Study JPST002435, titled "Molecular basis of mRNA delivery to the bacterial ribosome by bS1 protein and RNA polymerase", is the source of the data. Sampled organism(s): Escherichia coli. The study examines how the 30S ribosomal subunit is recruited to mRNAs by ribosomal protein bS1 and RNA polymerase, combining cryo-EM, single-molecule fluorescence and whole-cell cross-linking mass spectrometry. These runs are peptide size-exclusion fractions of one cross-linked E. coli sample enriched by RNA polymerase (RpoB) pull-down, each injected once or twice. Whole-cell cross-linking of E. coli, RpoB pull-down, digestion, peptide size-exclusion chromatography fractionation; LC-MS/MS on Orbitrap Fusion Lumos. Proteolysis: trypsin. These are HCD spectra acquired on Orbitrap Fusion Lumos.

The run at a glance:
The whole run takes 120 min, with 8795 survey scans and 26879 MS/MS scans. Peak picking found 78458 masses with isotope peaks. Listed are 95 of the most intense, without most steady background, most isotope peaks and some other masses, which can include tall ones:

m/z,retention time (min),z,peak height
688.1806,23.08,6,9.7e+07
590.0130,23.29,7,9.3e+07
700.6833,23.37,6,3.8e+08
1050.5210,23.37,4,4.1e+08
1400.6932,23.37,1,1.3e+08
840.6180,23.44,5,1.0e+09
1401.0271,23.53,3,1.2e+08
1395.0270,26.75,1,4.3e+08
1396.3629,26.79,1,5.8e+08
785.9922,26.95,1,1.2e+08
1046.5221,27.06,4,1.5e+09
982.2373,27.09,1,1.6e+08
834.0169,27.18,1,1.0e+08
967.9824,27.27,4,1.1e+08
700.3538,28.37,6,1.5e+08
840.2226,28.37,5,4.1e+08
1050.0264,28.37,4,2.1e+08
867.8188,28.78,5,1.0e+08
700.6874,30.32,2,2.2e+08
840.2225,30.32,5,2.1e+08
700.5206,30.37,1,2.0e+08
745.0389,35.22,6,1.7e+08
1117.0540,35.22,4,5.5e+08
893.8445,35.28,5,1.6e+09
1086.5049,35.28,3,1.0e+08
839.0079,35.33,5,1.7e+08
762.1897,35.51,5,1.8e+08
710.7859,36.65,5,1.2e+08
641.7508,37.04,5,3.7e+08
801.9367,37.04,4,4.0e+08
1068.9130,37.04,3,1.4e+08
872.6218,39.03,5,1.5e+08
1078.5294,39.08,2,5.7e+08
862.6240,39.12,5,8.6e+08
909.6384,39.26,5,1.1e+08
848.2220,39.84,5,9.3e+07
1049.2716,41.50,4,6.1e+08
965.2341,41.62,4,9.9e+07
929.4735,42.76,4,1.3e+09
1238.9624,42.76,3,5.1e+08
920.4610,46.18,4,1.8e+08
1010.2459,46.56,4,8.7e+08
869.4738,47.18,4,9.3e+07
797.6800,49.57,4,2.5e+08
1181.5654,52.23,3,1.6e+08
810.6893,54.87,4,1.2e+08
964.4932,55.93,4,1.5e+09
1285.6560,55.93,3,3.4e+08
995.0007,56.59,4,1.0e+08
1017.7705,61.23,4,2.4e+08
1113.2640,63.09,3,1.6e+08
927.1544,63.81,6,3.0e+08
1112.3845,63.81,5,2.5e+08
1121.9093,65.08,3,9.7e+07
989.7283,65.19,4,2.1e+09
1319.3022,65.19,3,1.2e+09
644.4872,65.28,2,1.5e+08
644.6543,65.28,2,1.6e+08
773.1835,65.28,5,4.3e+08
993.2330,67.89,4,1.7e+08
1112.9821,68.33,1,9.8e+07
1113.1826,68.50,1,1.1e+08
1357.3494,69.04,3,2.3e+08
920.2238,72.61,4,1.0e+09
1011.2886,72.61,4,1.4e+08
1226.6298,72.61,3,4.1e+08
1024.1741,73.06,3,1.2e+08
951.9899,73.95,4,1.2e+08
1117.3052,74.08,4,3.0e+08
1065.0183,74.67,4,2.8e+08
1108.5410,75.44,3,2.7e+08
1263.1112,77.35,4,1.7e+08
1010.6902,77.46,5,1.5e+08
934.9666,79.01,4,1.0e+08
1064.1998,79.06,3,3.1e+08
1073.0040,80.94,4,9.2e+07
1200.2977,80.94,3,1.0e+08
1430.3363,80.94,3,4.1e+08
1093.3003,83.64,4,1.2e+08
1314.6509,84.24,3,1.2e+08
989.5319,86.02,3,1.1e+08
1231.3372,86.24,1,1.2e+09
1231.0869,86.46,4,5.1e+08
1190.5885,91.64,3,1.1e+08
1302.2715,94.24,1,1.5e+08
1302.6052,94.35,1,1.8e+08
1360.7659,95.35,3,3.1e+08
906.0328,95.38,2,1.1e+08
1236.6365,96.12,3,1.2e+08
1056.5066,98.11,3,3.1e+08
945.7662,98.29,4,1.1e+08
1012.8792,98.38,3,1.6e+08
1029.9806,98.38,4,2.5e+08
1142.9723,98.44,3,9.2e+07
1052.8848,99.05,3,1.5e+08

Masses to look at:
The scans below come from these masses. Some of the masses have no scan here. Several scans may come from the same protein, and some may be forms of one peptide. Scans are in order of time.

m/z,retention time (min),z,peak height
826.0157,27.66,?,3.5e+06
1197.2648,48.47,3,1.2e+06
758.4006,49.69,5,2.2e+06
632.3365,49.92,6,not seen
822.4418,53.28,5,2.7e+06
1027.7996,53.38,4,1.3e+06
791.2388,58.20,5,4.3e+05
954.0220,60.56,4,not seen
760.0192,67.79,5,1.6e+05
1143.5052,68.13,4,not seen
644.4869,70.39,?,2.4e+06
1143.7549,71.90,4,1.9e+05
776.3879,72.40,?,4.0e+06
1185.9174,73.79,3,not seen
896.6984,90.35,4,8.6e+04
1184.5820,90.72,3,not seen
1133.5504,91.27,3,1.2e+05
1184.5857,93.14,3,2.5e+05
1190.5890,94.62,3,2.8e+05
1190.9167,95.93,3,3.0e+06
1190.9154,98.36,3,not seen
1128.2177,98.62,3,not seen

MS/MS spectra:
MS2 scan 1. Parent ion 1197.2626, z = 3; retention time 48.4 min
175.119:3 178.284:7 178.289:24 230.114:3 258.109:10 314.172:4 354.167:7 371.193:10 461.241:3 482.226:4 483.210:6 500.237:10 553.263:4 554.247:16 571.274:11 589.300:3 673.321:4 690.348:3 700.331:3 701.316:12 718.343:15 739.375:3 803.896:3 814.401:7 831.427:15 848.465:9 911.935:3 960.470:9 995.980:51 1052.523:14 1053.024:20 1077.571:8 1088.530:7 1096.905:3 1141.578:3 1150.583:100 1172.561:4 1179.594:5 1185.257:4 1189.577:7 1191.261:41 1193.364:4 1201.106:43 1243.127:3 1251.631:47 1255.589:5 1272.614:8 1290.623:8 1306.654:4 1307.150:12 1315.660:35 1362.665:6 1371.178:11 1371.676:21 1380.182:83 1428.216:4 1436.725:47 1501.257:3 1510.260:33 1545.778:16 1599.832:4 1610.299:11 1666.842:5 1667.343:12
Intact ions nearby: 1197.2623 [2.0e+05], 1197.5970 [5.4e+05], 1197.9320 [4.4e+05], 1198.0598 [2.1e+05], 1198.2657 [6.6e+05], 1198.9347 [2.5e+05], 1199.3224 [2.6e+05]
Peak labels:
- 175.119: y1 +R
- 848.465: y7
- 1077.571: y9 +TQ
- 739.375: y12++ +ERD
- 803.896: y13++ +E
- 911.935: y15++ +SE
- 995.980: y17++ +PA
- 1052.523: y18++ +L
- 1150.583: y20++ +PV
- 1201.106: y21++ +T
- 1251.631: y22++ +T
- 1315.660: y23++ +Q
- 1380.182: y24++ +E
- 1436.725: y25++ +I
- 1510.260: y26++ +F
- 1545.778: y27++ +A
- 1610.299: y28++ +E
- 1666.842: y29++ +L
- 258.109: b2 +QE
- 371.193: b3 +L
- 500.237: b4 +E
- 571.274: b5 +A
- 718.343: b6 +F
- 831.427: b7 +I
- 960.470: b8 +E
- 1088.530: b9 +Q
- 1189.577: b10 +T
- 1290.623: b11 +T
- 1599.832: b14 +PVL
- 1141.578: y20-H2O++
- 1243.127: y22-NH3++
- 1306.654: y23-H2O++
- 1307.150: y23-NH3++
- 1371.178: y24-H2O++
- 1428.216: y25-NH3++
- 1501.257: y26-H2O++
- 354.167: b3-NH3
- 482.226: b4-H2O
- 483.210: b4-NH3
- 553.263: b5-H2O
- 554.247: b5-NH3
- 700.331: b6-H2O
- 701.316: b6-NH3
- 814.401: b7-NH3
- 1172.561: b10-NH3
- 1272.614: b11-H2O
- 1362.665: b24-H2O++
- 230.114: a2
- 690.348: a6
- 1191.261: p-H2O+++
- 314.172: internal LEA
- 461.241: internal LEAF
- 1053.024: y18++ iso1
- 1371.676: y24-H2O++ iso1
- 1667.343: y29++ iso1
Candidates, best first:
1) QELEAFIEQTTPVLPASEEERDTQPTLSFQR - secure, 99%
From: ATP-dependent Clp protease ATP-binding subunit ClpA (clpA, P0ABI1)

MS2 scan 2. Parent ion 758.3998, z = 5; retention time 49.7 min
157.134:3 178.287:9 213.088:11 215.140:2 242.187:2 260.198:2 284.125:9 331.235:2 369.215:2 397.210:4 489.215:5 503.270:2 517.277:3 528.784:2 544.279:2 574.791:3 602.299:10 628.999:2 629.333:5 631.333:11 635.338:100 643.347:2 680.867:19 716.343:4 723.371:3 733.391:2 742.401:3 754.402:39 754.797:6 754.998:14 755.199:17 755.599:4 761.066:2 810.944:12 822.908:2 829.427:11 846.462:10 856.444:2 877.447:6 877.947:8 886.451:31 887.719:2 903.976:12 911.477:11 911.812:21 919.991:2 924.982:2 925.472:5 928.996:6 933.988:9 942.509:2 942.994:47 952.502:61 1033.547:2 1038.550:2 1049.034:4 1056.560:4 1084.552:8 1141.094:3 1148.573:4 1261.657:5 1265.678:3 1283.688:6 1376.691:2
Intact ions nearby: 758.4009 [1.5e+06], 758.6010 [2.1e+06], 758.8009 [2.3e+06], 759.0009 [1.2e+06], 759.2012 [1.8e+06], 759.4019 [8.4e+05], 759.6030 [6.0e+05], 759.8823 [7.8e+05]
Peak labels:
- 260.198: y2 +IK
- 331.235: y3 +A
- 1033.547: y9
- 517.277: y9++
- 1148.573: y10 +D
- 574.791: y10++
- 1261.657: y11 +I
- 631.333: y11++
- 680.867: y12++ +V
- 754.402: y13++ +F
- 503.270: y13+++
- 810.944: y14++ +L
- 846.462: y15++ +A
- 903.976: y16++ +D
- 952.502: y17++ +P
- 635.338: y17+++
- 911.477: y26+++
- 742.401: b6
- 856.444: b7 +N
- 1056.560: b9 +SL
- 528.784: b9++
- 1283.688: b12 +GGI
- 829.427: b15++ +KDM
- 886.451: b17++ +GG
- 942.994: b18++ +L
- 628.999: b18+++
- 1049.034: b20++ +PD
- 1084.552: b21++ +A
- 723.371: b21+++
- 1141.094: b22++ +L
- 761.066: b22+++
- 242.187: y2-H2O
- 925.472: b8-H2O
- 1038.550: b9-H2O
- 1265.678: b12-H2O
- 877.447: b17-H2O++
- 877.947: b17-NH3++
- 933.988: b18-H2O++
- 215.140: a2
- 754.797: p-H2O^5
- 754.998: p-NH3^5
- 213.088: internal PD
- 284.125: internal PDA
- 397.210: internal LPDA
- 544.279: internal PDALF
- 643.347: internal PDALFV
- 755.199: p-NH3^5 iso1
- 911.812: y26+++ iso1
Candidates, best first:
1) ELEKLENSLGGIKDMGGLPDALFVIDADHEHIAIK - secure, 99%
From: Small ribosomal subunit protein uS2 (rpsB, P0A7V2)

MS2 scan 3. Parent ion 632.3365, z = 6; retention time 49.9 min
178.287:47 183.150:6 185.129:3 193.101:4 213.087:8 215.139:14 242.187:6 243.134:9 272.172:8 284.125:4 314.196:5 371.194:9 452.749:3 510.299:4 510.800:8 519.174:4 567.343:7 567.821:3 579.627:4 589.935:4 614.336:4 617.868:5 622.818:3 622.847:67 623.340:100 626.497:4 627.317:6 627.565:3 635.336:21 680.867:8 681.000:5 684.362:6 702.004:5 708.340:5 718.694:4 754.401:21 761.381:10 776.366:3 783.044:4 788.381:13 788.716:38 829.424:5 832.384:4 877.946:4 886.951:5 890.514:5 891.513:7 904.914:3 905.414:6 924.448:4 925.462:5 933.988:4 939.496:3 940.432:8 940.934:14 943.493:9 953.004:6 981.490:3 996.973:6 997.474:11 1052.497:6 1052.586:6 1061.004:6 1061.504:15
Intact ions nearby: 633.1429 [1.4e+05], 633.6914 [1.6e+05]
Peak labels:
- 680.867: y12++
- 754.401: y13++ +F
- 635.336: y17+++
- 243.134: b2 +EL
- 829.424: b15++
- 242.187: y2-H2O
- 622.818: y11-NH3++
- 943.493: y17-H2O++
- 925.462: b8-H2O
- 933.988: b18-H2O++
- 215.139: a2
Candidates, best first:
1) ELEKLENSLGGIKDMGGLPDALFVIDADHEHIAIK as its M+1 isotope - uncertain, 55%
2) something else - uncertain, 45%
From: Small ribosomal subunit protein uS2 (rpsB, P0A7V2), if the peptide is right

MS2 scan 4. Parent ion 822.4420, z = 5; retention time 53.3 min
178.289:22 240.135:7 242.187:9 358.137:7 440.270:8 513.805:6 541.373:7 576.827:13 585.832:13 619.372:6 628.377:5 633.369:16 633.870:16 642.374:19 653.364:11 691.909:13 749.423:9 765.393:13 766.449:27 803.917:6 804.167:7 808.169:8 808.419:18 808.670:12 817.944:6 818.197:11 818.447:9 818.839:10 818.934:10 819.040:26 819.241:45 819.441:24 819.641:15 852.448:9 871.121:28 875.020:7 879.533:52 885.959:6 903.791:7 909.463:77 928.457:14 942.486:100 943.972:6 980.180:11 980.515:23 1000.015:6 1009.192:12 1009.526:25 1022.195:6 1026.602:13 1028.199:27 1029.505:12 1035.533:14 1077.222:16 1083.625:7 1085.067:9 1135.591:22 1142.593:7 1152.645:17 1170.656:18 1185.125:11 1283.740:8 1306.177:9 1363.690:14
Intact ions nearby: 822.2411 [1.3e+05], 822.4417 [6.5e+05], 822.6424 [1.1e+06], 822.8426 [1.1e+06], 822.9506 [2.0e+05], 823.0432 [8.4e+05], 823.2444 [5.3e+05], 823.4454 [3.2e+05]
Peak labels:
- 765.393: y7
- 928.457: y8 +Y
- 1029.505: y9 +T
- 1142.593: y10 +L
- 885.959: y15++
- 1000.015: y17++ +LD
- 1035.533: y18++ +A
- 1085.067: y19++ +V
- 1135.591: y20++ +T
- 1185.125: y21++ +V
- 1306.177: y24++ +GGQ
- 871.121: y24+++
- 1363.690: y25++ +D
- 909.463: y25+++
- 942.486: y26+++ +V
- 980.180: y27+++ +L
- 1009.192: y28+++ +S
- 1028.199: y29+++ +G
- 1077.222: y30+++ +F
- 653.364: b6
- 766.449: b7 +L
- 879.533: b8 +L
- 440.270: b8++
- 1026.602: b9 +F
- 513.805: b9++
- 1083.625: b10 +G
- 1170.656: b11 +S
- 585.832: b11++
- 1283.740: b12 +L
- 642.374: b12++
- 691.909: b13++ +V
- 749.423: b14++ +D
- 1152.645: b11-H2O
- 576.827: b11-H2O++
- 633.369: b12-H2O++
- 818.839: p-H2O^5
- 819.040: p-NH3^5
- 358.137: internal DGGQ
- 633.870: b12-H2O++ iso1
- 819.241: p-NH3^5 iso1
- 819.441: p-NH3^5 iso2
- 819.641: p-NH3^5 iso3
- 980.515: y27+++ iso1
- 1009.526: y28+++ iso1
Candidates, best first:
1) KPLANELLFGSLVDGGQVTVALDKEKNELTYGFQSAQK - secure, 98%
From: ATP-dependent Clp protease ATP-binding subunit ClpA (clpA, P0ABI1)

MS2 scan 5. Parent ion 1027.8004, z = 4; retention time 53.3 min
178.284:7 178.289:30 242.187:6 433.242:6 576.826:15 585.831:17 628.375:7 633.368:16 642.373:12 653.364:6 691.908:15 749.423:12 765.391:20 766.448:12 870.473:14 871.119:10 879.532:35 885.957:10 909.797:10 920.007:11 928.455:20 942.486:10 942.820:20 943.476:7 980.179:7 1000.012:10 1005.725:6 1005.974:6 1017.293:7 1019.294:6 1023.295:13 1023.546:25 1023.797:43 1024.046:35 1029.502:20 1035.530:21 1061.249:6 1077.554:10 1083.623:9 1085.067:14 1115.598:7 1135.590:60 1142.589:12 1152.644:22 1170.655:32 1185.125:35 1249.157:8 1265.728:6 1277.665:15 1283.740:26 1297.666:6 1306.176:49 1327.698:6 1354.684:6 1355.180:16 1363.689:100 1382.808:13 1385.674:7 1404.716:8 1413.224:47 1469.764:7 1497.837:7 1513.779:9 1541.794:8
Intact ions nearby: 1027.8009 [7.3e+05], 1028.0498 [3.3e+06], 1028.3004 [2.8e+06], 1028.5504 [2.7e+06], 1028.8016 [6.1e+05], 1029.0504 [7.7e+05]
Same neutral mass as scan 4, in a different charge state and at about the same time. Recurring here: that scan's y19++, y20++, y21++, y24++, y24+++, y25++, y26+++ and y27+++.
Peak labels:
- 433.242: y4
- 765.391: y7 +GFQ
- 928.455: y8 +Y
- 1029.502: y9 +T
- 1142.589: y10 +L
- 1385.674: y12 +NE
- 1513.779: y13 +K
- 885.957: y15++ +KE
- 943.476: y16++ +D
- 1000.012: y17++ +L
- 1035.530: y18++ +A
- 1085.067: y19++ +V
- 1135.590: y20++ +T
- 1185.125: y21++ +V
- 1249.157: y22++ +Q
- 1277.665: y23++ +G
- 1306.176: y24++ +G
- 871.119: y24+++
- 1363.689: y25++ +D
- 1413.224: y26++ +V
- 942.486: y26+++
- 1469.764: y27++ +L
- 980.179: y27+++
- 1541.794: y29++ +GS
- 653.364: b6
- 766.448: b7 +L
- 879.532: b8 +L
- 1083.623: b10 +FG
- 1170.655: b11 +S
- 585.831: b11++
- 1283.740: b12 +L
- 642.373: b12++
- 1382.808: b13 +V
- 691.908: b13++
- 1497.837: b14 +D
- 749.423: b14++
- 870.473: b17++ +GGQ
- 920.007: b18++ +V
- 1297.666: y24-NH3++
- 1354.684: y25-H2O++
- 1355.180: y25-NH3++
- 1404.716: y26-NH3++
- 1152.644: b11-H2O
- 576.826: b11-H2O++
- 1265.728: b12-H2O
- 633.368: b12-H2O++
- 1023.295: p-H2O++++
- 1023.546: p-NH3++++
- 942.820: y26+++ iso1
- 1023.797: p-NH3++++ iso1
- 1024.046: p-NH3++++ iso2
Candidates, best first:
1) KPLANELLFGSLVDGGQVTVALDKEKNELTYGFQSAQK - secure, 99%
From: ATP-dependent Clp protease ATP-binding subunit ClpA (clpA, P0ABI1)

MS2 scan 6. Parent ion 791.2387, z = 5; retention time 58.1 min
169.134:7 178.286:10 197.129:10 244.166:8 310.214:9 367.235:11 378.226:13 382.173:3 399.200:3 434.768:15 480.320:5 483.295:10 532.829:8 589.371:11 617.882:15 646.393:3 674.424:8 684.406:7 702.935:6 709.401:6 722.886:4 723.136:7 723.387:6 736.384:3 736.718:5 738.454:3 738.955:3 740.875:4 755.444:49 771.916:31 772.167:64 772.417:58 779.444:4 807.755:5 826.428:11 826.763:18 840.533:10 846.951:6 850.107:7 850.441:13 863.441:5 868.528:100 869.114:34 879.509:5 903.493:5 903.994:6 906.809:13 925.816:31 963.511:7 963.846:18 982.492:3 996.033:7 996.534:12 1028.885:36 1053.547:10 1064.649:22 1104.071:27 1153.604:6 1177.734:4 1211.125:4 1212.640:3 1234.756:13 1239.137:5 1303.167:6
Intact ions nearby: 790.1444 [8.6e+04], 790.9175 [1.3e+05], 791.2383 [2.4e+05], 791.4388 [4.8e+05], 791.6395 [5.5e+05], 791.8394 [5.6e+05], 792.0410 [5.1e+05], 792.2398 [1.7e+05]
Peak labels:
- 244.166: y2 +PK
- 709.401: y7
- 879.509: y9 +GI
- 1212.640: y12 +DAF
- 740.875: y14++ +MH
- 846.951: y16++ +LV
- 903.493: y17++ +I
- 996.033: y19++ +GQ
- 1053.547: y20++ +D
- 1104.071: y21++ +T
- 736.384: y21+++
- 1153.604: y22++ +V
- 1239.137: y24++ +GN
- 826.428: y24+++
- 850.107: y25+++ +A
- 1303.167: y26++ +G
- 869.114: y26+++
- 906.809: y27+++ +I
- 925.816: y28+++ +G
- 963.511: y29+++ +I
- 996.534: y30+++ +V
- 1028.885: y31+++ +P
- 684.406: b6
- 755.444: b7 +A
- 378.226: b7++
- 868.528: b8 +I
- 434.768: b8++
- 483.295: b9++ +P
- 1064.649: b10 +V
- 532.829: b10++
- 1177.734: b11 +I
- 589.371: b11++
- 1234.756: b12 +G
- 617.882: b12++
- 674.424: b13++ +I
- 702.935: b14++ +G
- 738.454: b15++ +A
- 840.533: a8
- 169.134: internal PV-CO
- 197.129: internal PV
- 310.214: internal IPV
- 367.235: internal PVIG
- 480.320: internal PVIGI
- 736.718: y21+++ iso1
- 738.955: b15++ iso1
- 826.763: y24+++ iso1
- 850.441: y25+++ iso1
- 903.994: y17++ iso1
- 963.846: y29+++ iso1
Candidates, best first:
1) RITEALAIPVIGIGAGNVTDGQILVMHDAFGITGGHIPK - secure, 99%
From: 3-methyl-2-oxobutanoate hydroxymethyltransferase (panB, P31057)

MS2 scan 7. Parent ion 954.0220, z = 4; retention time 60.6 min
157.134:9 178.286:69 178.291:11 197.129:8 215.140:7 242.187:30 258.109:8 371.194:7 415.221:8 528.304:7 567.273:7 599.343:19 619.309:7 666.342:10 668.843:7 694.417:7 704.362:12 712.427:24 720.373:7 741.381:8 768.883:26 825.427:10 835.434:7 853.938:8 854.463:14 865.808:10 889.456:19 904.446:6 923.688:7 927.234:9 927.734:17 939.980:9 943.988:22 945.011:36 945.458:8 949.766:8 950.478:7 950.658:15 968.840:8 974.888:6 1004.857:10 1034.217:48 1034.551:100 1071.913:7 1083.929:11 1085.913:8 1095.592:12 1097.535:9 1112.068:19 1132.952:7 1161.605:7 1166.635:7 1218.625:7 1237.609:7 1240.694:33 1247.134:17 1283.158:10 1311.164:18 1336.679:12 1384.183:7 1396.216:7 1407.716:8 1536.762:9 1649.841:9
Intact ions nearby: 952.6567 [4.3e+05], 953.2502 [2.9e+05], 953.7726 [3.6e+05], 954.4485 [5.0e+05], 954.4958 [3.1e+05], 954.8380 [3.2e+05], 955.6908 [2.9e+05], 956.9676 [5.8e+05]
Peak labels:
- 1112.068: y21++
- 1161.605: y22++ +V
- 1218.625: y23++ +N
- 1247.134: y24++ +G
- 1311.164: y26++ +GA
- 1396.216: y28++ +GI
- 968.840: y29+++ +I
- 1034.217: y31+++ +PV
- 1071.913: y32+++ +I
- 1095.592: y33+++ +A
- 215.140: b2 +IT
- 415.221: b4 +EA
- 528.304: b5 +L
- 599.343: b6 +A
- 712.427: b7 +I
- 197.129: b2-H2O
- 694.417: b7-H2O
- 1034.551: y31+++ iso1
Candidates, best first:
1) ITEALAIPVIGIGAGNVTDGQILVM[Oxidation]HDAFGITGGHIPK as its M+1 isotope - probable, 85%
2) something else - outside chance, 15%
From: 3-methyl-2-oxobutanoate hydroxymethyltransferase (panB, P31057)

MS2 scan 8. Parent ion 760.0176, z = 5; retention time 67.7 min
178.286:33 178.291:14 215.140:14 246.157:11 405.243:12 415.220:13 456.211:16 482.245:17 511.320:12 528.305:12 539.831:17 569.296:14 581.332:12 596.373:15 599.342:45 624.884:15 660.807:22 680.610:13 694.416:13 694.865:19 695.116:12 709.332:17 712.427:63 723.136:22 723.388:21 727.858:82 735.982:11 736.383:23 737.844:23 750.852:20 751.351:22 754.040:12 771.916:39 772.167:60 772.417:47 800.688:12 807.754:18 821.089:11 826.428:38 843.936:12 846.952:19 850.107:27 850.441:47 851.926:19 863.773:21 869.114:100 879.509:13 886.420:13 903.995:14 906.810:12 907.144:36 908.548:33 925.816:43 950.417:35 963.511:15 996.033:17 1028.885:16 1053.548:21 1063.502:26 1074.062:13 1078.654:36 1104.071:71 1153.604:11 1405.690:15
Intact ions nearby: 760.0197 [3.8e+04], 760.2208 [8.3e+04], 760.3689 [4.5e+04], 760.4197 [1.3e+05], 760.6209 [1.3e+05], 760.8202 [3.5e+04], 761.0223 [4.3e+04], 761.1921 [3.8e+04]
Against scan 6, the neutral mass is about 156.11 Da lighter. Recurring here: that scan's y22++, y24+++, y25+++, y26+++, y27+++, y28+++, y29+++ and y31+++. Shifted by that mass: scan 6's b6 to 528.305 (b5 here), b7 to 599.342 (b6 here), b8 to 712.427 (b7 here), b10 to 908.548 (b9 here), b12 to 1078.654 (b11 here).
Peak labels:
- 879.509: y9
- 846.952: y16++
- 996.033: y19++ +GQI
- 1053.548: y20++ +D
- 1104.071: y21++ +T
- 736.383: y21+++
- 1153.604: y22++ +V
- 826.428: y24+++ +GN
- 850.107: y25+++ +A
- 869.114: y26+++ +G
- 906.810: y27+++ +I
- 925.816: y28+++ +G
- 963.511: y29+++ +I
- 1028.885: y31+++ +PV
- 215.140: b2 +IT
- 415.220: b4 +EA
- 528.305: b5 +L
- 599.342: b6 +A
- 712.427: b7 +I
- 908.548: b9 +PV
- 1078.654: b11 +IG
- 581.332: b6-H2O
- 694.416: b7-H2O
- 850.441: y25+++ iso1
- 907.144: y27+++ iso1
Candidates, best first:
1) ITEALAIPVIGIGAGNVTDGQILVMHDAFGITGGHIPK - probable, 90%
From: 3-methyl-2-oxobutanoate hydroxymethyltransferase (panB, P31057)

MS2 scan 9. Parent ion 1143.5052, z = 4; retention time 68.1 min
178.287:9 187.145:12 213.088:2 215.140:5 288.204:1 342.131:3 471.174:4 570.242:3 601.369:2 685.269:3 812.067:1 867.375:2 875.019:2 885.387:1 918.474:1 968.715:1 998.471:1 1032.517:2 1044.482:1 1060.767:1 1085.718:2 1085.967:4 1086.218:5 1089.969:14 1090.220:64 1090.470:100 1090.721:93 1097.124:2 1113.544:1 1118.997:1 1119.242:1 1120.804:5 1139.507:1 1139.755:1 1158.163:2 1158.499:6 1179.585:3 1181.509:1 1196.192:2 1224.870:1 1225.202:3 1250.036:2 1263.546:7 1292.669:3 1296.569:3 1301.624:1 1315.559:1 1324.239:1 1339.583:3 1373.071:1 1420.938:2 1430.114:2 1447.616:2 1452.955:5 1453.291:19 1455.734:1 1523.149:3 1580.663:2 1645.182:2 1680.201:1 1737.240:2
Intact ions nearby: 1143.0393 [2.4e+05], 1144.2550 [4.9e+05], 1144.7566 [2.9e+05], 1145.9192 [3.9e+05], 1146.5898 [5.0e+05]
Peak labels:
- 288.204: y2 +IR
- 601.369: y5 +IAE
- 918.474: y8 +AMD
- 1032.517: y9 +N
- 1179.585: y10 +F
- 1292.669: y11 +L
- 1455.734: y12 +Y
- 1181.509: y19++
- 1250.036: y20++ +H
- 1315.559: y21++ +M
- 1373.071: y22++ +D
- 1680.201: y28++
- 1158.163: y29+++ +L
- 1224.870: y31+++ +SI
- 1452.955: y37+++
- 1089.969: y37++++
- 215.140: b2 +TL
- 187.145: a2
- 1090.220: y37++++ iso1
- 1090.470: y37++++ iso2
- 1090.721: y37++++ iso3
- 1158.499: y29+++ iso1
- 1225.202: y31+++ iso1
- 1453.291: y37+++ iso1
Candidates, best first:
1) TLPDEEVDSILAEDGEIDMHC[Carbamidomethyl]DYC[Carbamidomethyl]GNHYLFNAMDIAEIR - probable, 90%
From: 33 kDa chaperonin (hslO, P0A6Y7)

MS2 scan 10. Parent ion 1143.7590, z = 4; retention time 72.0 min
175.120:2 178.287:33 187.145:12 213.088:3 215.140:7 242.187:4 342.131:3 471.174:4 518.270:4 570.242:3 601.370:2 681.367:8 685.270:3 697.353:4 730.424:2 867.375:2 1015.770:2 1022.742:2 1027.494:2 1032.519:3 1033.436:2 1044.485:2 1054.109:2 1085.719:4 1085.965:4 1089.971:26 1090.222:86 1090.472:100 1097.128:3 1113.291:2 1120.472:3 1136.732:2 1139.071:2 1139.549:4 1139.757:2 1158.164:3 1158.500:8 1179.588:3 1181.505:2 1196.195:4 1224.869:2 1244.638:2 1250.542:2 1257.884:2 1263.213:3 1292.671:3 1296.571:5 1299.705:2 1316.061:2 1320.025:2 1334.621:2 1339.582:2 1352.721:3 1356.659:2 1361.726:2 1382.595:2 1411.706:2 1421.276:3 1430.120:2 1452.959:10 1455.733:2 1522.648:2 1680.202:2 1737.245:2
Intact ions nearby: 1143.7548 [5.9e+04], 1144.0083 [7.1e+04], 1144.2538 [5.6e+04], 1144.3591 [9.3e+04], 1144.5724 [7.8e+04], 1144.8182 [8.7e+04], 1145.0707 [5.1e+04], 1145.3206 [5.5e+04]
Peak labels:
- 175.120: y1 +R
- 601.370: y5
- 1032.519: y9
- 1179.588: y10 +F
- 1292.671: y11 +L
- 1455.733: y12 +Y
- 1044.485: y17++
- 1250.542: y20++ +HC[Carbamidomethyl]D
- 1316.061: y21++ +M
- 1430.120: y23++ +ID
- 1015.770: y25+++ +GE
- 1054.109: y26+++ +D
- 1097.128: y27+++ +E
- 1737.245: y29++ +LA
- 1158.500: y29+++
- 1196.195: y30+++ +I
- 1296.571: y33+++ +VDS
- 1339.582: y34+++ +E
- 1382.595: y35+++ +E
- 1090.222: y37++++ +PD
- 215.140: b2 +TL
- 187.145: a2
- 1090.472: y37++++ iso1
Candidates, best first:
1) TLPDEEVDSILAEDGEIDMHC[Carbamidomethyl]DYC[Carbamidomethyl]GN[Deamidated]HYLFNAMDIAEIR - uncertain, 45%
2) TLPDEEVDSILAEDGEIDMHC[Carbamidomethyl]DYC[Carbamidomethyl]GNHYLFNAMDIAEIR as its M+1 isotope - outside chance, 35%
3) something else - outside chance, 20%
Deamidation and a 13C precursor both add about 1 Da.
From: 33 kDa chaperonin (hslO, P0A6Y7)

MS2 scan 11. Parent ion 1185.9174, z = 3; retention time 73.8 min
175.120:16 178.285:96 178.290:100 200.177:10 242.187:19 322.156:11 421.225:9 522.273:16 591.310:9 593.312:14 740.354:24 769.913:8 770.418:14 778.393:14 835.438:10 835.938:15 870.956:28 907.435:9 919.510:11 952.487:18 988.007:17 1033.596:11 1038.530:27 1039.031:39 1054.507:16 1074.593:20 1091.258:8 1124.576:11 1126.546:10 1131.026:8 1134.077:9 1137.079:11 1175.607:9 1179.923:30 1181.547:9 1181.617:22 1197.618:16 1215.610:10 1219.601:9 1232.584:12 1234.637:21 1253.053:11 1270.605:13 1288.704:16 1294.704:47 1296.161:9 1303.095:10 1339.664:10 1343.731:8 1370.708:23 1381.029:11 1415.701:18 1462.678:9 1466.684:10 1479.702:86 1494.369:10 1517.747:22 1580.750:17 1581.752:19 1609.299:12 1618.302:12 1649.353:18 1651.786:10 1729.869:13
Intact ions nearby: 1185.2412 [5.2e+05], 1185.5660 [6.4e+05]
Peak labels:
- 175.120: y1 +R
- 322.156: y2 +M[Oxidation]
- 421.225: y3 +V
- 522.273: y4 +T
- 593.312: y5 +A
- 778.393: y7 +NA
- 907.435: y8 +E
- 1054.507: y9 +F
- 1479.702: y13
- 740.354: y13++
- 1580.750: y14 +T
- 1651.786: y15 +A
- 1131.026: y20++
- 1181.617: b11
- 591.310: b11++
- 1294.704: b12 +L
- 769.913: b14++ +PF
- 835.438: b15++ +M
- 870.956: b16++ +A
- 952.487: b17++ +Y
- 988.007: b18++ +A
- 1038.530: b19++ +T
- 1215.610: b22++ +PEQ
- 1415.701: y13-CH4SO
- 1462.678: y13-NH3
- 770.418: b14++ iso1
- 835.938: b15++ iso1
- 1039.031: b19++ iso1
- 1581.752: y14 iso1
Candidates, best first:
1) RGAPNC[Carbamidomethyl]LLLADLPFMAYATPEQAFENAATVM[Oxidation]R as its M+1 isotope - secure, 99%
From: 3-methyl-2-oxobutanoate hydroxymethyltransferase (panB, P31057)

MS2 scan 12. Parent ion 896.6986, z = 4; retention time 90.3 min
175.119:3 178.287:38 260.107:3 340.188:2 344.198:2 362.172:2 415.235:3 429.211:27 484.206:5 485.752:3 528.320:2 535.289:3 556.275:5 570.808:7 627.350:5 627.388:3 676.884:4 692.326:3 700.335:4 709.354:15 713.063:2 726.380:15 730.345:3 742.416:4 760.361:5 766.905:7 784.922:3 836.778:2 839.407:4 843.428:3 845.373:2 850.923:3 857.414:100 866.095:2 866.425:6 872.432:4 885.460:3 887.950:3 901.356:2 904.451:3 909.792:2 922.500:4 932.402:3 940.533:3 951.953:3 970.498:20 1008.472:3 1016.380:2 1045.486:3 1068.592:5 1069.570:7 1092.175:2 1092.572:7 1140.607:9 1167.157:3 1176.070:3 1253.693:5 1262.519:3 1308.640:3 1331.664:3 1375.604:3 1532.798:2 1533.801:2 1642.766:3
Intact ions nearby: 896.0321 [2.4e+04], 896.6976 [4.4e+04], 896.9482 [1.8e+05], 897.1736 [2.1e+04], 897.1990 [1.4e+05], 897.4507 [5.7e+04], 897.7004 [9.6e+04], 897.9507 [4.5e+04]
Peak labels:
- 175.119: y1 +R
- 760.361: y7
- 857.414: y8 +P
- 429.211: y8++
- 970.498: y9 +I
- 485.752: y9++
- 535.289: y10++ +V
- 1331.664: y12 +DF
- 1008.472: y19++
- 556.275: b5
- 726.380: b7 +GI
- 922.500: b9 +PV
- 1069.570: b10 +F
- 1140.607: b11 +A
- 1253.693: b12 +I
- 839.407: y8-H2O
- 709.354: b7-NH3
- 344.198: internal PVF
- 362.172: internal VDF
- 415.235: internal PVFA
- 484.206: internal PDGVD
- 528.320: internal PVFAI
- 627.388: internal PVFAIV
Candidates, best first:
1) E[Methyl]ANNLGIPVFAIVDTNSDPDGVDFVIPGNDDAIR - outside chance, 35%
2) something else - favoured, 65%
From: Small ribosomal subunit protein uS2 (rpsB, P0A7V2), if the peptide is right

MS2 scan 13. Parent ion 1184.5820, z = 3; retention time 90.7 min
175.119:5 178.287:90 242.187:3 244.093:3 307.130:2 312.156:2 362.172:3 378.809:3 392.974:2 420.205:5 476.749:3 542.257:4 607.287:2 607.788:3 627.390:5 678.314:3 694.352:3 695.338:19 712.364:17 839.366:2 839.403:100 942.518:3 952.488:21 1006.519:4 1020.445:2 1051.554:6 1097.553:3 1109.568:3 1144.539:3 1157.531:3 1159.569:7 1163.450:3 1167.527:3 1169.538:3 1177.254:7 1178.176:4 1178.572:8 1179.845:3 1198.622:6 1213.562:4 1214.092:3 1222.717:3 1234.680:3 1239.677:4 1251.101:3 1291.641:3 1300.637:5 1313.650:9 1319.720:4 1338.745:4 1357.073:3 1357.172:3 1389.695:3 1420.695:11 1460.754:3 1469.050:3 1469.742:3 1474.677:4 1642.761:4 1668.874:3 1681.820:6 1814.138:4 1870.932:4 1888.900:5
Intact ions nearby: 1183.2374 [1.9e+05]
Peak labels:
- 175.119: y1 +R
- 839.403: y8
- 420.205: y8++
- 952.488: y9 +I
- 476.749: y9++
- 1051.554: y10 +V
- 1198.622: y11 +F
- 1313.650: y12 +D
- 1469.742: y14 +GV
- 1681.820: y16 +PD
- 1420.695: y27++
- 542.257: b5
- 712.364: b7 +GI
- 1239.677: b12
- 1338.745: b13 +V
- 1668.874: b16 +DTN
- 1870.932: b18 +SD
- 694.352: b7-H2O
- 695.338: b7-NH3
- 1109.568: b11-NH3
- 1178.572: p-H2O+++
- 362.172: internal VDF
- 627.390: internal PVFAIV
Candidates, best first:
1) EANNLGIPVFAIVDTNSDPDGVDFVIPGNDD[Dehydrated]AIR - outside chance, 20%
2) EANNLGIPVFAIVDTNSDPDGVDFVIPGND[Dehydrated]DAIR - outside chance, 20%
3) something else - uncertain, 60%
The fragments leave the site open.
From: Small ribosomal subunit protein uS2 (rpsB, P0A7V2), if the peptide is right

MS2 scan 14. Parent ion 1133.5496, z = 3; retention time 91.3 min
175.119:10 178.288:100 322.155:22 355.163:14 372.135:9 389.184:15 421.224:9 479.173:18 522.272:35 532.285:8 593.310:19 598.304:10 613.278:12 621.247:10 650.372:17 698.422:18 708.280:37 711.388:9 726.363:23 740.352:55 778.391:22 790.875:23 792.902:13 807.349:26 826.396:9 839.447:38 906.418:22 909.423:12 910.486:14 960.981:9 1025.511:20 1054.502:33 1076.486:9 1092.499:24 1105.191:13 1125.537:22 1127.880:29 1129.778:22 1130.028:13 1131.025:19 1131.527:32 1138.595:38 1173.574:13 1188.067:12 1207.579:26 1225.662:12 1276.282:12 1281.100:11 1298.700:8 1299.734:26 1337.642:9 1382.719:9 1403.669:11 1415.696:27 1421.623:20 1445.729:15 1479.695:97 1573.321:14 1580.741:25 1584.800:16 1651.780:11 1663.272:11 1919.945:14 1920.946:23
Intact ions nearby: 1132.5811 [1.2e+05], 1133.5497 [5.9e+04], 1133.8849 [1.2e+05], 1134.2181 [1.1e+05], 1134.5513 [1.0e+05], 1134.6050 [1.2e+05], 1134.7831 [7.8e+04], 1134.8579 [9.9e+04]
Peak labels:
- 175.119: y1 +R
- 322.155: y2 +M[Oxidation]
- 421.224: y3 +V
- 522.272: y4 +T
- 593.310: y5 +A
- 778.391: y7 +NA
- 1054.502: y9 +FE
- 1125.537: y10 +A
- 1479.695: y13 +PEQ
- 740.352: y13++
- 1580.741: y14 +T
- 790.875: y14++
- 1651.780: y15 +A
- 826.396: y15++
- 1131.025: y20++
- 613.278: b6
- 726.363: b7 +L
- 839.447: b8 +L
- 910.486: b9 +A
- 1025.511: b10 +D
- 1138.595: b11 +L
- 1382.719: b13 +PF
- 1584.800: b15 +MA
- 1919.945: b18 +YAT
- 1415.696: y13-CH4SO
- 1127.880: p-NH3+++
- 355.163: internal PEQ
- 372.135: internal PNC[Carbamidomethyl]
- 598.304: internal PNC[Carbamidomethyl]LL
- 711.388: internal PNC[Carbamidomethyl]LLL
- 1131.527: y20++ iso1
- 1920.946: b18 iso1
Candidates, best first:
1) GAPNC[Carbamidomethyl]LLLADLPFMAYATPEQAFENAATVM[Oxidation]R - secure, 99%
From: 3-methyl-2-oxobutanoate hydroxymethyltransferase (panB, P31057)

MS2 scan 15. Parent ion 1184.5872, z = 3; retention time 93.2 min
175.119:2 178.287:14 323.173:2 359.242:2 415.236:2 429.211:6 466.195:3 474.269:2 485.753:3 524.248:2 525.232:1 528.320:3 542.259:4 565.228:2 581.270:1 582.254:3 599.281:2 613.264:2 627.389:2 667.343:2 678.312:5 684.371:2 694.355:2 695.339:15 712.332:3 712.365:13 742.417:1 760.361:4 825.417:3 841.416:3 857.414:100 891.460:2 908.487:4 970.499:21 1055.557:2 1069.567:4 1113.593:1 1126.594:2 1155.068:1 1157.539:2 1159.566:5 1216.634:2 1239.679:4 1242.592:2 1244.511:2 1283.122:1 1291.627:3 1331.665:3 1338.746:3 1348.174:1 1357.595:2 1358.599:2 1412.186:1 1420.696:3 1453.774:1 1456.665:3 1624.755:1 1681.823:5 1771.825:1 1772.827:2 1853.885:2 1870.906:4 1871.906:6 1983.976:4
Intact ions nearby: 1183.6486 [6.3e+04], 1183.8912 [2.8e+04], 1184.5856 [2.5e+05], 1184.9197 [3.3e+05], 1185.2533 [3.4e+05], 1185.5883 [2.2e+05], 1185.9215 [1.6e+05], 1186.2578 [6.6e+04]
Peak labels:
- 175.119: y1 +R
- 359.242: y3 +AI
- 474.269: y4 +D
- 760.361: y7 +GND
- 857.414: y8 +P
- 429.211: y8++
- 970.499: y9 +I
- 485.753: y9++
- 1069.567: y10 +V
- 1216.634: y11 +F
- 1331.665: y12 +D
- 1681.823: y16
- 841.416: y16++
- 1420.696: y27++
- 542.259: b5
- 599.281: b6 +G
- 712.365: b7 +I
- 908.487: b9 +PV
- 1055.557: b10 +F
- 1126.594: b11 +A
- 1239.679: b12 +I
- 1338.746: b13 +V
- 1453.774: b14 +D
- 1412.186: y27-NH3++
- 524.248: b5-H2O
- 525.232: b5-NH3
- 581.270: b6-H2O
- 582.254: b6-NH3
- 694.355: b7-H2O
- 695.339: b7-NH3
- 891.460: b9-NH3
- 1853.885: b18-NH3
- 684.371: a7
- 415.236: internal PVFA
- 466.195: internal PD[Dehydrated]GVD
- 528.320: internal PVFAI
- 613.264: internal PD[Dehydrated]GVDF
- 627.389: internal PVFAIV
Candidates, best first:
1) EANNLGIPVFAIVDTNSDPD[Dehydrated]GVDFVIPGNDDAIR - favoured, 80%
2) something else - outside chance, 20%
From: Small ribosomal subunit protein uS2 (rpsB, P0A7V2), if the peptide is right

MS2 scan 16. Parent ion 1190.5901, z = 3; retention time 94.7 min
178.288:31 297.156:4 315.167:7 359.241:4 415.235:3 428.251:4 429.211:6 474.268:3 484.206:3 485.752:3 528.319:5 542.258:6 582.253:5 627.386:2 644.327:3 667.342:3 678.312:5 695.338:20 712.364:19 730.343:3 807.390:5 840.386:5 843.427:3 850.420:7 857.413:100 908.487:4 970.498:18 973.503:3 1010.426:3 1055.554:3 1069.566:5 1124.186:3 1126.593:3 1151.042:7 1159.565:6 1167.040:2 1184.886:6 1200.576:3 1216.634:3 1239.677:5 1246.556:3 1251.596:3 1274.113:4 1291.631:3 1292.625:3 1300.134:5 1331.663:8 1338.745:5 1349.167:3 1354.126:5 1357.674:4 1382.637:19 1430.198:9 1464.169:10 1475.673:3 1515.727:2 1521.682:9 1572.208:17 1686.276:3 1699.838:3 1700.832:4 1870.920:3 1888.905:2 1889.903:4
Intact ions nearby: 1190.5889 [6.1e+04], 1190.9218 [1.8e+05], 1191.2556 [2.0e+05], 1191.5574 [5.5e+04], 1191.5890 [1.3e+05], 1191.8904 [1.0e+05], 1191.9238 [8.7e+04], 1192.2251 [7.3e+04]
Peak labels:
- 359.241: y3 +AIR
- 474.268: y4 +D
- 857.413: y8
- 429.211: y8++
- 970.498: y9 +I
- 485.752: y9++
- 1069.566: y10 +V
- 1216.634: y11 +F
- 1331.663: y12 +D
- 1699.838: y16
- 850.420: y16++
- 542.258: b5
- 712.364: b7 +GI
- 908.487: b9 +PV
- 1055.554: b10 +F
- 1126.593: b11 +A
- 1239.677: b12 +I
- 1338.745: b13 +V
- 1870.920: b18
- 840.386: y8-NH3
- 582.253: b6-NH3
- 695.338: b7-NH3
- 415.235: internal PVFA
- 484.206: internal PDGVD
- 528.319: internal PVFAI
- 627.386: internal PVFAIV
- 1700.832: y16 iso1
Candidates, best first:
1) EANNLGIPVFAIVDTNSDPDGVDFVIPGNDDAIR - probable, 90%
From: Small ribosomal subunit protein uS2 (rpsB, P0A7V2)

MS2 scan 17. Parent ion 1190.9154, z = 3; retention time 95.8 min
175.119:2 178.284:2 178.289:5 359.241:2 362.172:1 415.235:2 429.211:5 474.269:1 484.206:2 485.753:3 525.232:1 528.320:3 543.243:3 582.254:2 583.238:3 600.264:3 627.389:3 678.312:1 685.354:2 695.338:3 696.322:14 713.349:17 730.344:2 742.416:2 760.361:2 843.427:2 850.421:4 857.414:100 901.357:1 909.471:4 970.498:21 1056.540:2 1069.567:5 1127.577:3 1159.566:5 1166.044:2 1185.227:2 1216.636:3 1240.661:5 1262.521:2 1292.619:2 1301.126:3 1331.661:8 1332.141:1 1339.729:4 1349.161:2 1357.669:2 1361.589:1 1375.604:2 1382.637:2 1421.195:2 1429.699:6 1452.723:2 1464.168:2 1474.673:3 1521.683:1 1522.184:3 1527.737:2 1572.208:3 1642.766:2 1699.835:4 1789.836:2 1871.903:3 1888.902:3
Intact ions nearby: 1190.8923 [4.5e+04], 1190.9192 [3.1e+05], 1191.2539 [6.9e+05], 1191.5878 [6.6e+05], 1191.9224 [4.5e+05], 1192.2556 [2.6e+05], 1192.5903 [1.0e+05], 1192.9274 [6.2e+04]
Compared with scan 16, this peptide measures about 0.98 Da heavier. Shared peaks include that scan's y8++, y9, y9++, y10, y11, y12, y16 and y16++. Moved by the same mass: that scan's b5 to 543.243, b7 to 713.349, b9 to 909.471, b10 to 1056.540, b11 to 1127.577.
Peak labels:
- 175.119: y1 +R
- 359.241: y3 +AI
- 474.269: y4 +D
- 760.361: y7 +GND
- 857.414: y8 +P
- 429.211: y8++
- 970.498: y9 +I
- 485.753: y9++
- 1069.567: y10 +V
- 1216.636: y11 +F
- 1331.661: y12 +D
- 1699.835: y16
- 850.421: y16++
- 1166.044: y22++
- 1429.699: y27++
- 543.243: b5
- 600.264: b6 +G
- 713.349: b7 +I
- 909.471: b9 +PV
- 1056.540: b10 +F
- 1127.577: b11 +A
- 1240.661: b12 +I
- 1339.729: b13 +V
- 1871.903: b18
- 1421.195: y27-NH3++
- 525.232: b5-H2O
- 582.254: b6-H2O
- 583.238: b6-NH3
- 695.338: b7-H2O
- 696.322: b7-NH3
- 685.354: a7
- 362.172: internal VDF
- 415.235: internal PVFA
- 484.206: internal PDGVD
- 528.320: internal PVFAI
- 627.389: internal PVFAIV
Candidates, best first:
1) EAN[Deamidated]NLGIPVFAIVDTNSDPDGVDFVIPGNDDAIR - uncertain, 55%
2) EANN[Deamidated]LGIPVFAIVDTNSDPDGVDFVIPGNDDAIR - uncertain, 40%
The fragments leave the site open.
From: Small ribosomal subunit protein uS2 (rpsB, P0A7V2)

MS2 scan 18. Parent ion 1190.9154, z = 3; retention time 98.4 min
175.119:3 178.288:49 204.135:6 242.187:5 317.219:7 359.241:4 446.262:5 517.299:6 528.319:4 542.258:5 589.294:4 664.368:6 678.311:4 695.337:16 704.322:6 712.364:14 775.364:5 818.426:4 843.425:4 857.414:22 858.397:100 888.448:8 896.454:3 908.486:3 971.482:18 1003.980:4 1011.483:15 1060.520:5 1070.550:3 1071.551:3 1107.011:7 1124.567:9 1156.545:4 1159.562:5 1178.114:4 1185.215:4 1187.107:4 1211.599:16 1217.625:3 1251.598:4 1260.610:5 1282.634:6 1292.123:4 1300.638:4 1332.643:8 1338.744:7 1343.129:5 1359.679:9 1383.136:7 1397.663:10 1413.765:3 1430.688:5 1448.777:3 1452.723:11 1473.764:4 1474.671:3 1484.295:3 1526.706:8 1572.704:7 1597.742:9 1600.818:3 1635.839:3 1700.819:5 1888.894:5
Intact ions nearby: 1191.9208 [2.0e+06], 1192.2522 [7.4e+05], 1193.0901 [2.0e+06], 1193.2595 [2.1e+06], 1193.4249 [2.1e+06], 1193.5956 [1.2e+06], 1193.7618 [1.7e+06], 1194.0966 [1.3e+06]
Against scan 16, this peptide measures about 0.98 Da heavier. Shared peaks include scan 16's b5, b7, b9, b13 and y3. Shifted by that mass: scan 16's y8 to 858.397, y9 to 971.482, y10 to 1070.550, y11 to 1217.625, y12 to 1332.643.
Peak labels:
- 175.119: y1 +R
- 359.241: y3 +AI
- 589.294: y5 +DD
- 704.322: y6 +N[Deamidated]
- 858.397: y8 +PG
- 971.482: y9 +I
- 1070.550: y10 +V
- 1217.625: y11 +F
- 1332.643: y12 +D
- 1700.819: y16
- 542.258: b5
- 712.364: b7 +GI
- 908.486: b9 +PV
- 1338.744: b13
- 695.337: b7-NH3
- 528.319: internal PVFAI
- 1071.551: y10 iso1
Candidates, best first:
1) EANNLGIPVFAIVDTNSDPDGVDFVIPGN[Deamidated]DDAIR - probable, 90%
From: Small ribosomal subunit protein uS2 (rpsB, P0A7V2)

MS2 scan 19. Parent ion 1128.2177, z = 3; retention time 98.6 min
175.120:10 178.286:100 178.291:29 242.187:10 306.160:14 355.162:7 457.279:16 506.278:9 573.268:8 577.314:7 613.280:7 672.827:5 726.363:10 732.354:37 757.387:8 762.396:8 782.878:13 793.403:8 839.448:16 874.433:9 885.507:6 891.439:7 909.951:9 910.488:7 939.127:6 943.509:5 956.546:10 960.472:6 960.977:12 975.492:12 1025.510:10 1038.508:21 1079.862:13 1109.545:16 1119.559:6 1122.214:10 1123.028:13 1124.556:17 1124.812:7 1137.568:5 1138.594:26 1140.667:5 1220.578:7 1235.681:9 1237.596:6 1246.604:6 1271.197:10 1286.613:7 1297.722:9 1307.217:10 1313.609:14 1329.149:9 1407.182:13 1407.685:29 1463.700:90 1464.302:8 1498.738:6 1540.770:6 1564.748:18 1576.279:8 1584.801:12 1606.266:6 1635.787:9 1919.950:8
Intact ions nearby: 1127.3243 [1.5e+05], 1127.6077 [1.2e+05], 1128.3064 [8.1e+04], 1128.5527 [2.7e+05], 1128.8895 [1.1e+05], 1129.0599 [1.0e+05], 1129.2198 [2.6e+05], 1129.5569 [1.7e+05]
Compared with scan 14, this peptide measures about 16.00 Da lighter. Recurring here: scan 14's b7, b8, b9, b10, b11, b15, b18 and y1. Moved by the same mass: scan 14's y2 to 306.160, y4 to 506.278, y5 to 577.314, y7 to 762.396, y9 to 1038.508.
Peak labels:
- 175.120: y1 +R
- 306.160: y2 +M
- 506.278: y4 +TV
- 577.314: y5 +A
- 762.396: y7 +NA
- 891.439: y8 +E
- 1038.508: y9 +F
- 1109.545: y10 +A
- 1237.596: y11 +Q
- 1463.700: y13 +PE
- 732.354: y13++
- 1564.748: y14 +T
- 782.878: y14++
- 1635.787: y15 +A
- 1123.028: y20++
- 1329.149: y24++
- 613.280: b6
- 726.363: b7 +L
- 839.448: b8 +L
- 910.488: b9 +A
- 1025.510: b10 +D
- 1138.594: b11 +L
- 1584.801: b15
- 1919.950: b18 +YAT
- 1220.578: y11-NH3
- 1122.214: p-H2O+++
- 355.162: internal PEQ
- 573.268: internal PEQAF
Candidates, best first:
1) GAPNC[Carbamidomethyl]LLLADLPFMAYATPEQAFENAATVMR - secure, 99%
From: 3-methyl-2-oxobutanoate hydroxymethyltransferase (panB, P31057)

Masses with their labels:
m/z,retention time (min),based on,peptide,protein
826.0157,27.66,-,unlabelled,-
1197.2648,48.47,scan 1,QELEAFIEQTTPVLPASEEERDTQPTLSFQR,clpA
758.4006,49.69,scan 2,ELEKLENSLGGIKDMGGLPDALFVIDADHEHIAIK,rpsB
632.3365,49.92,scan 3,ELEKLENSLGGIKDMGGLPDALFVIDADHEHIAIK as its M+1 isotope (uncertain),"rpsB, if the peptide is right"
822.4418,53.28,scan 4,KPLANELLFGSLVDGGQVTVALDKEKNELTYGFQSAQK,clpA
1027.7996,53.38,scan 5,KPLANELLFGSLVDGGQVTVALDKEKNELTYGFQSAQK,clpA
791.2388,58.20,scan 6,RITEALAIPVIGIGAGNVTDGQILVMHDAFGITGGHIPK,panB
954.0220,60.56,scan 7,ITEALAIPVIGIGAGNVTDGQILVM[Oxidation]HDAFGITGGHIPK as its M+1 isotope,panB
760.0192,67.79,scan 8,ITEALAIPVIGIGAGNVTDGQILVMHDAFGITGGHIPK,panB
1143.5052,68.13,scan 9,TLPDEEVDSILAEDGEIDMHC[Carbamidomethyl]DYC[Carbamidomethyl]GNHYLFNAMDIAEIR,hslO
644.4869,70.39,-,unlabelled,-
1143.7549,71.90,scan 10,TLPDEEVDSILAEDGEIDMHC[Carbamidomethyl]DYC[Carbamidomethyl]GN[Deamidated]HYLFNAMDIAEIR (uncertain),hslO
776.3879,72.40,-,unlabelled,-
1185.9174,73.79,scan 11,RGAPNC[Carbamidomethyl]LLLADLPFMAYATPEQAFENAATVM[Oxidation]R as its M+1 isotope,panB
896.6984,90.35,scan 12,E[Methyl]ANNLGIPVFAIVDTNSDPDGVDFVIPGNDDAIR (only a guess),"rpsB, if the peptide is right"
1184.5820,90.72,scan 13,EANNLGIPVFAIVDTNSDPDGVDFVIPGNDD[Dehydrated]AIR (only a guess),"rpsB, if the peptide is right"
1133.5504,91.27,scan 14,GAPNC[Carbamidomethyl]LLLADLPFMAYATPEQAFENAATVM[Oxidation]R,panB
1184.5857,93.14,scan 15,EANNLGIPVFAIVDTNSDPD[Dehydrated]GVDFVIPGNDDAIR (uncertain),"rpsB, if the peptide is right"
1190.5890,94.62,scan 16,EANNLGIPVFAIVDTNSDPDGVDFVIPGNDDAIR,rpsB
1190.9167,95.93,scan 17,EAN[Deamidated]NLGIPVFAIVDTNSDPDGVDFVIPGNDDAIR (site uncertain),rpsB
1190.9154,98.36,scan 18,EANNLGIPVFAIVDTNSDPDGVDFVIPGN[Deamidated]DDAIR,rpsB
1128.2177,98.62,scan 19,GAPNC[Carbamidomethyl]LLLADLPFMAYATPEQAFENAATVMR,panB

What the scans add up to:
- Scans 1, 4 and 5: 2 peptides of ATP-dependent Clp protease ATP-binding subunit ClpA (clpA, P0ABI1). These scans cover residues 56-86 and 714-751 of its 758 residues.
- Scans 2, 16, 17 and 18: 2 peptides of Small ribosomal subunit protein uS2 (rpsB, P0A7V2). These scans cover residues 140-208 of its 241 residues. Scans 3, 12, 13 and 15 may belong here too.
- Scans 6, 7, 8, 11, 14 and 19: 4 peptides of 3-methyl-2-oxobutanoate hydroxymethyltransferase (panB, P31057). These scans cover residues 74-105 and 190-228 of its 264 residues.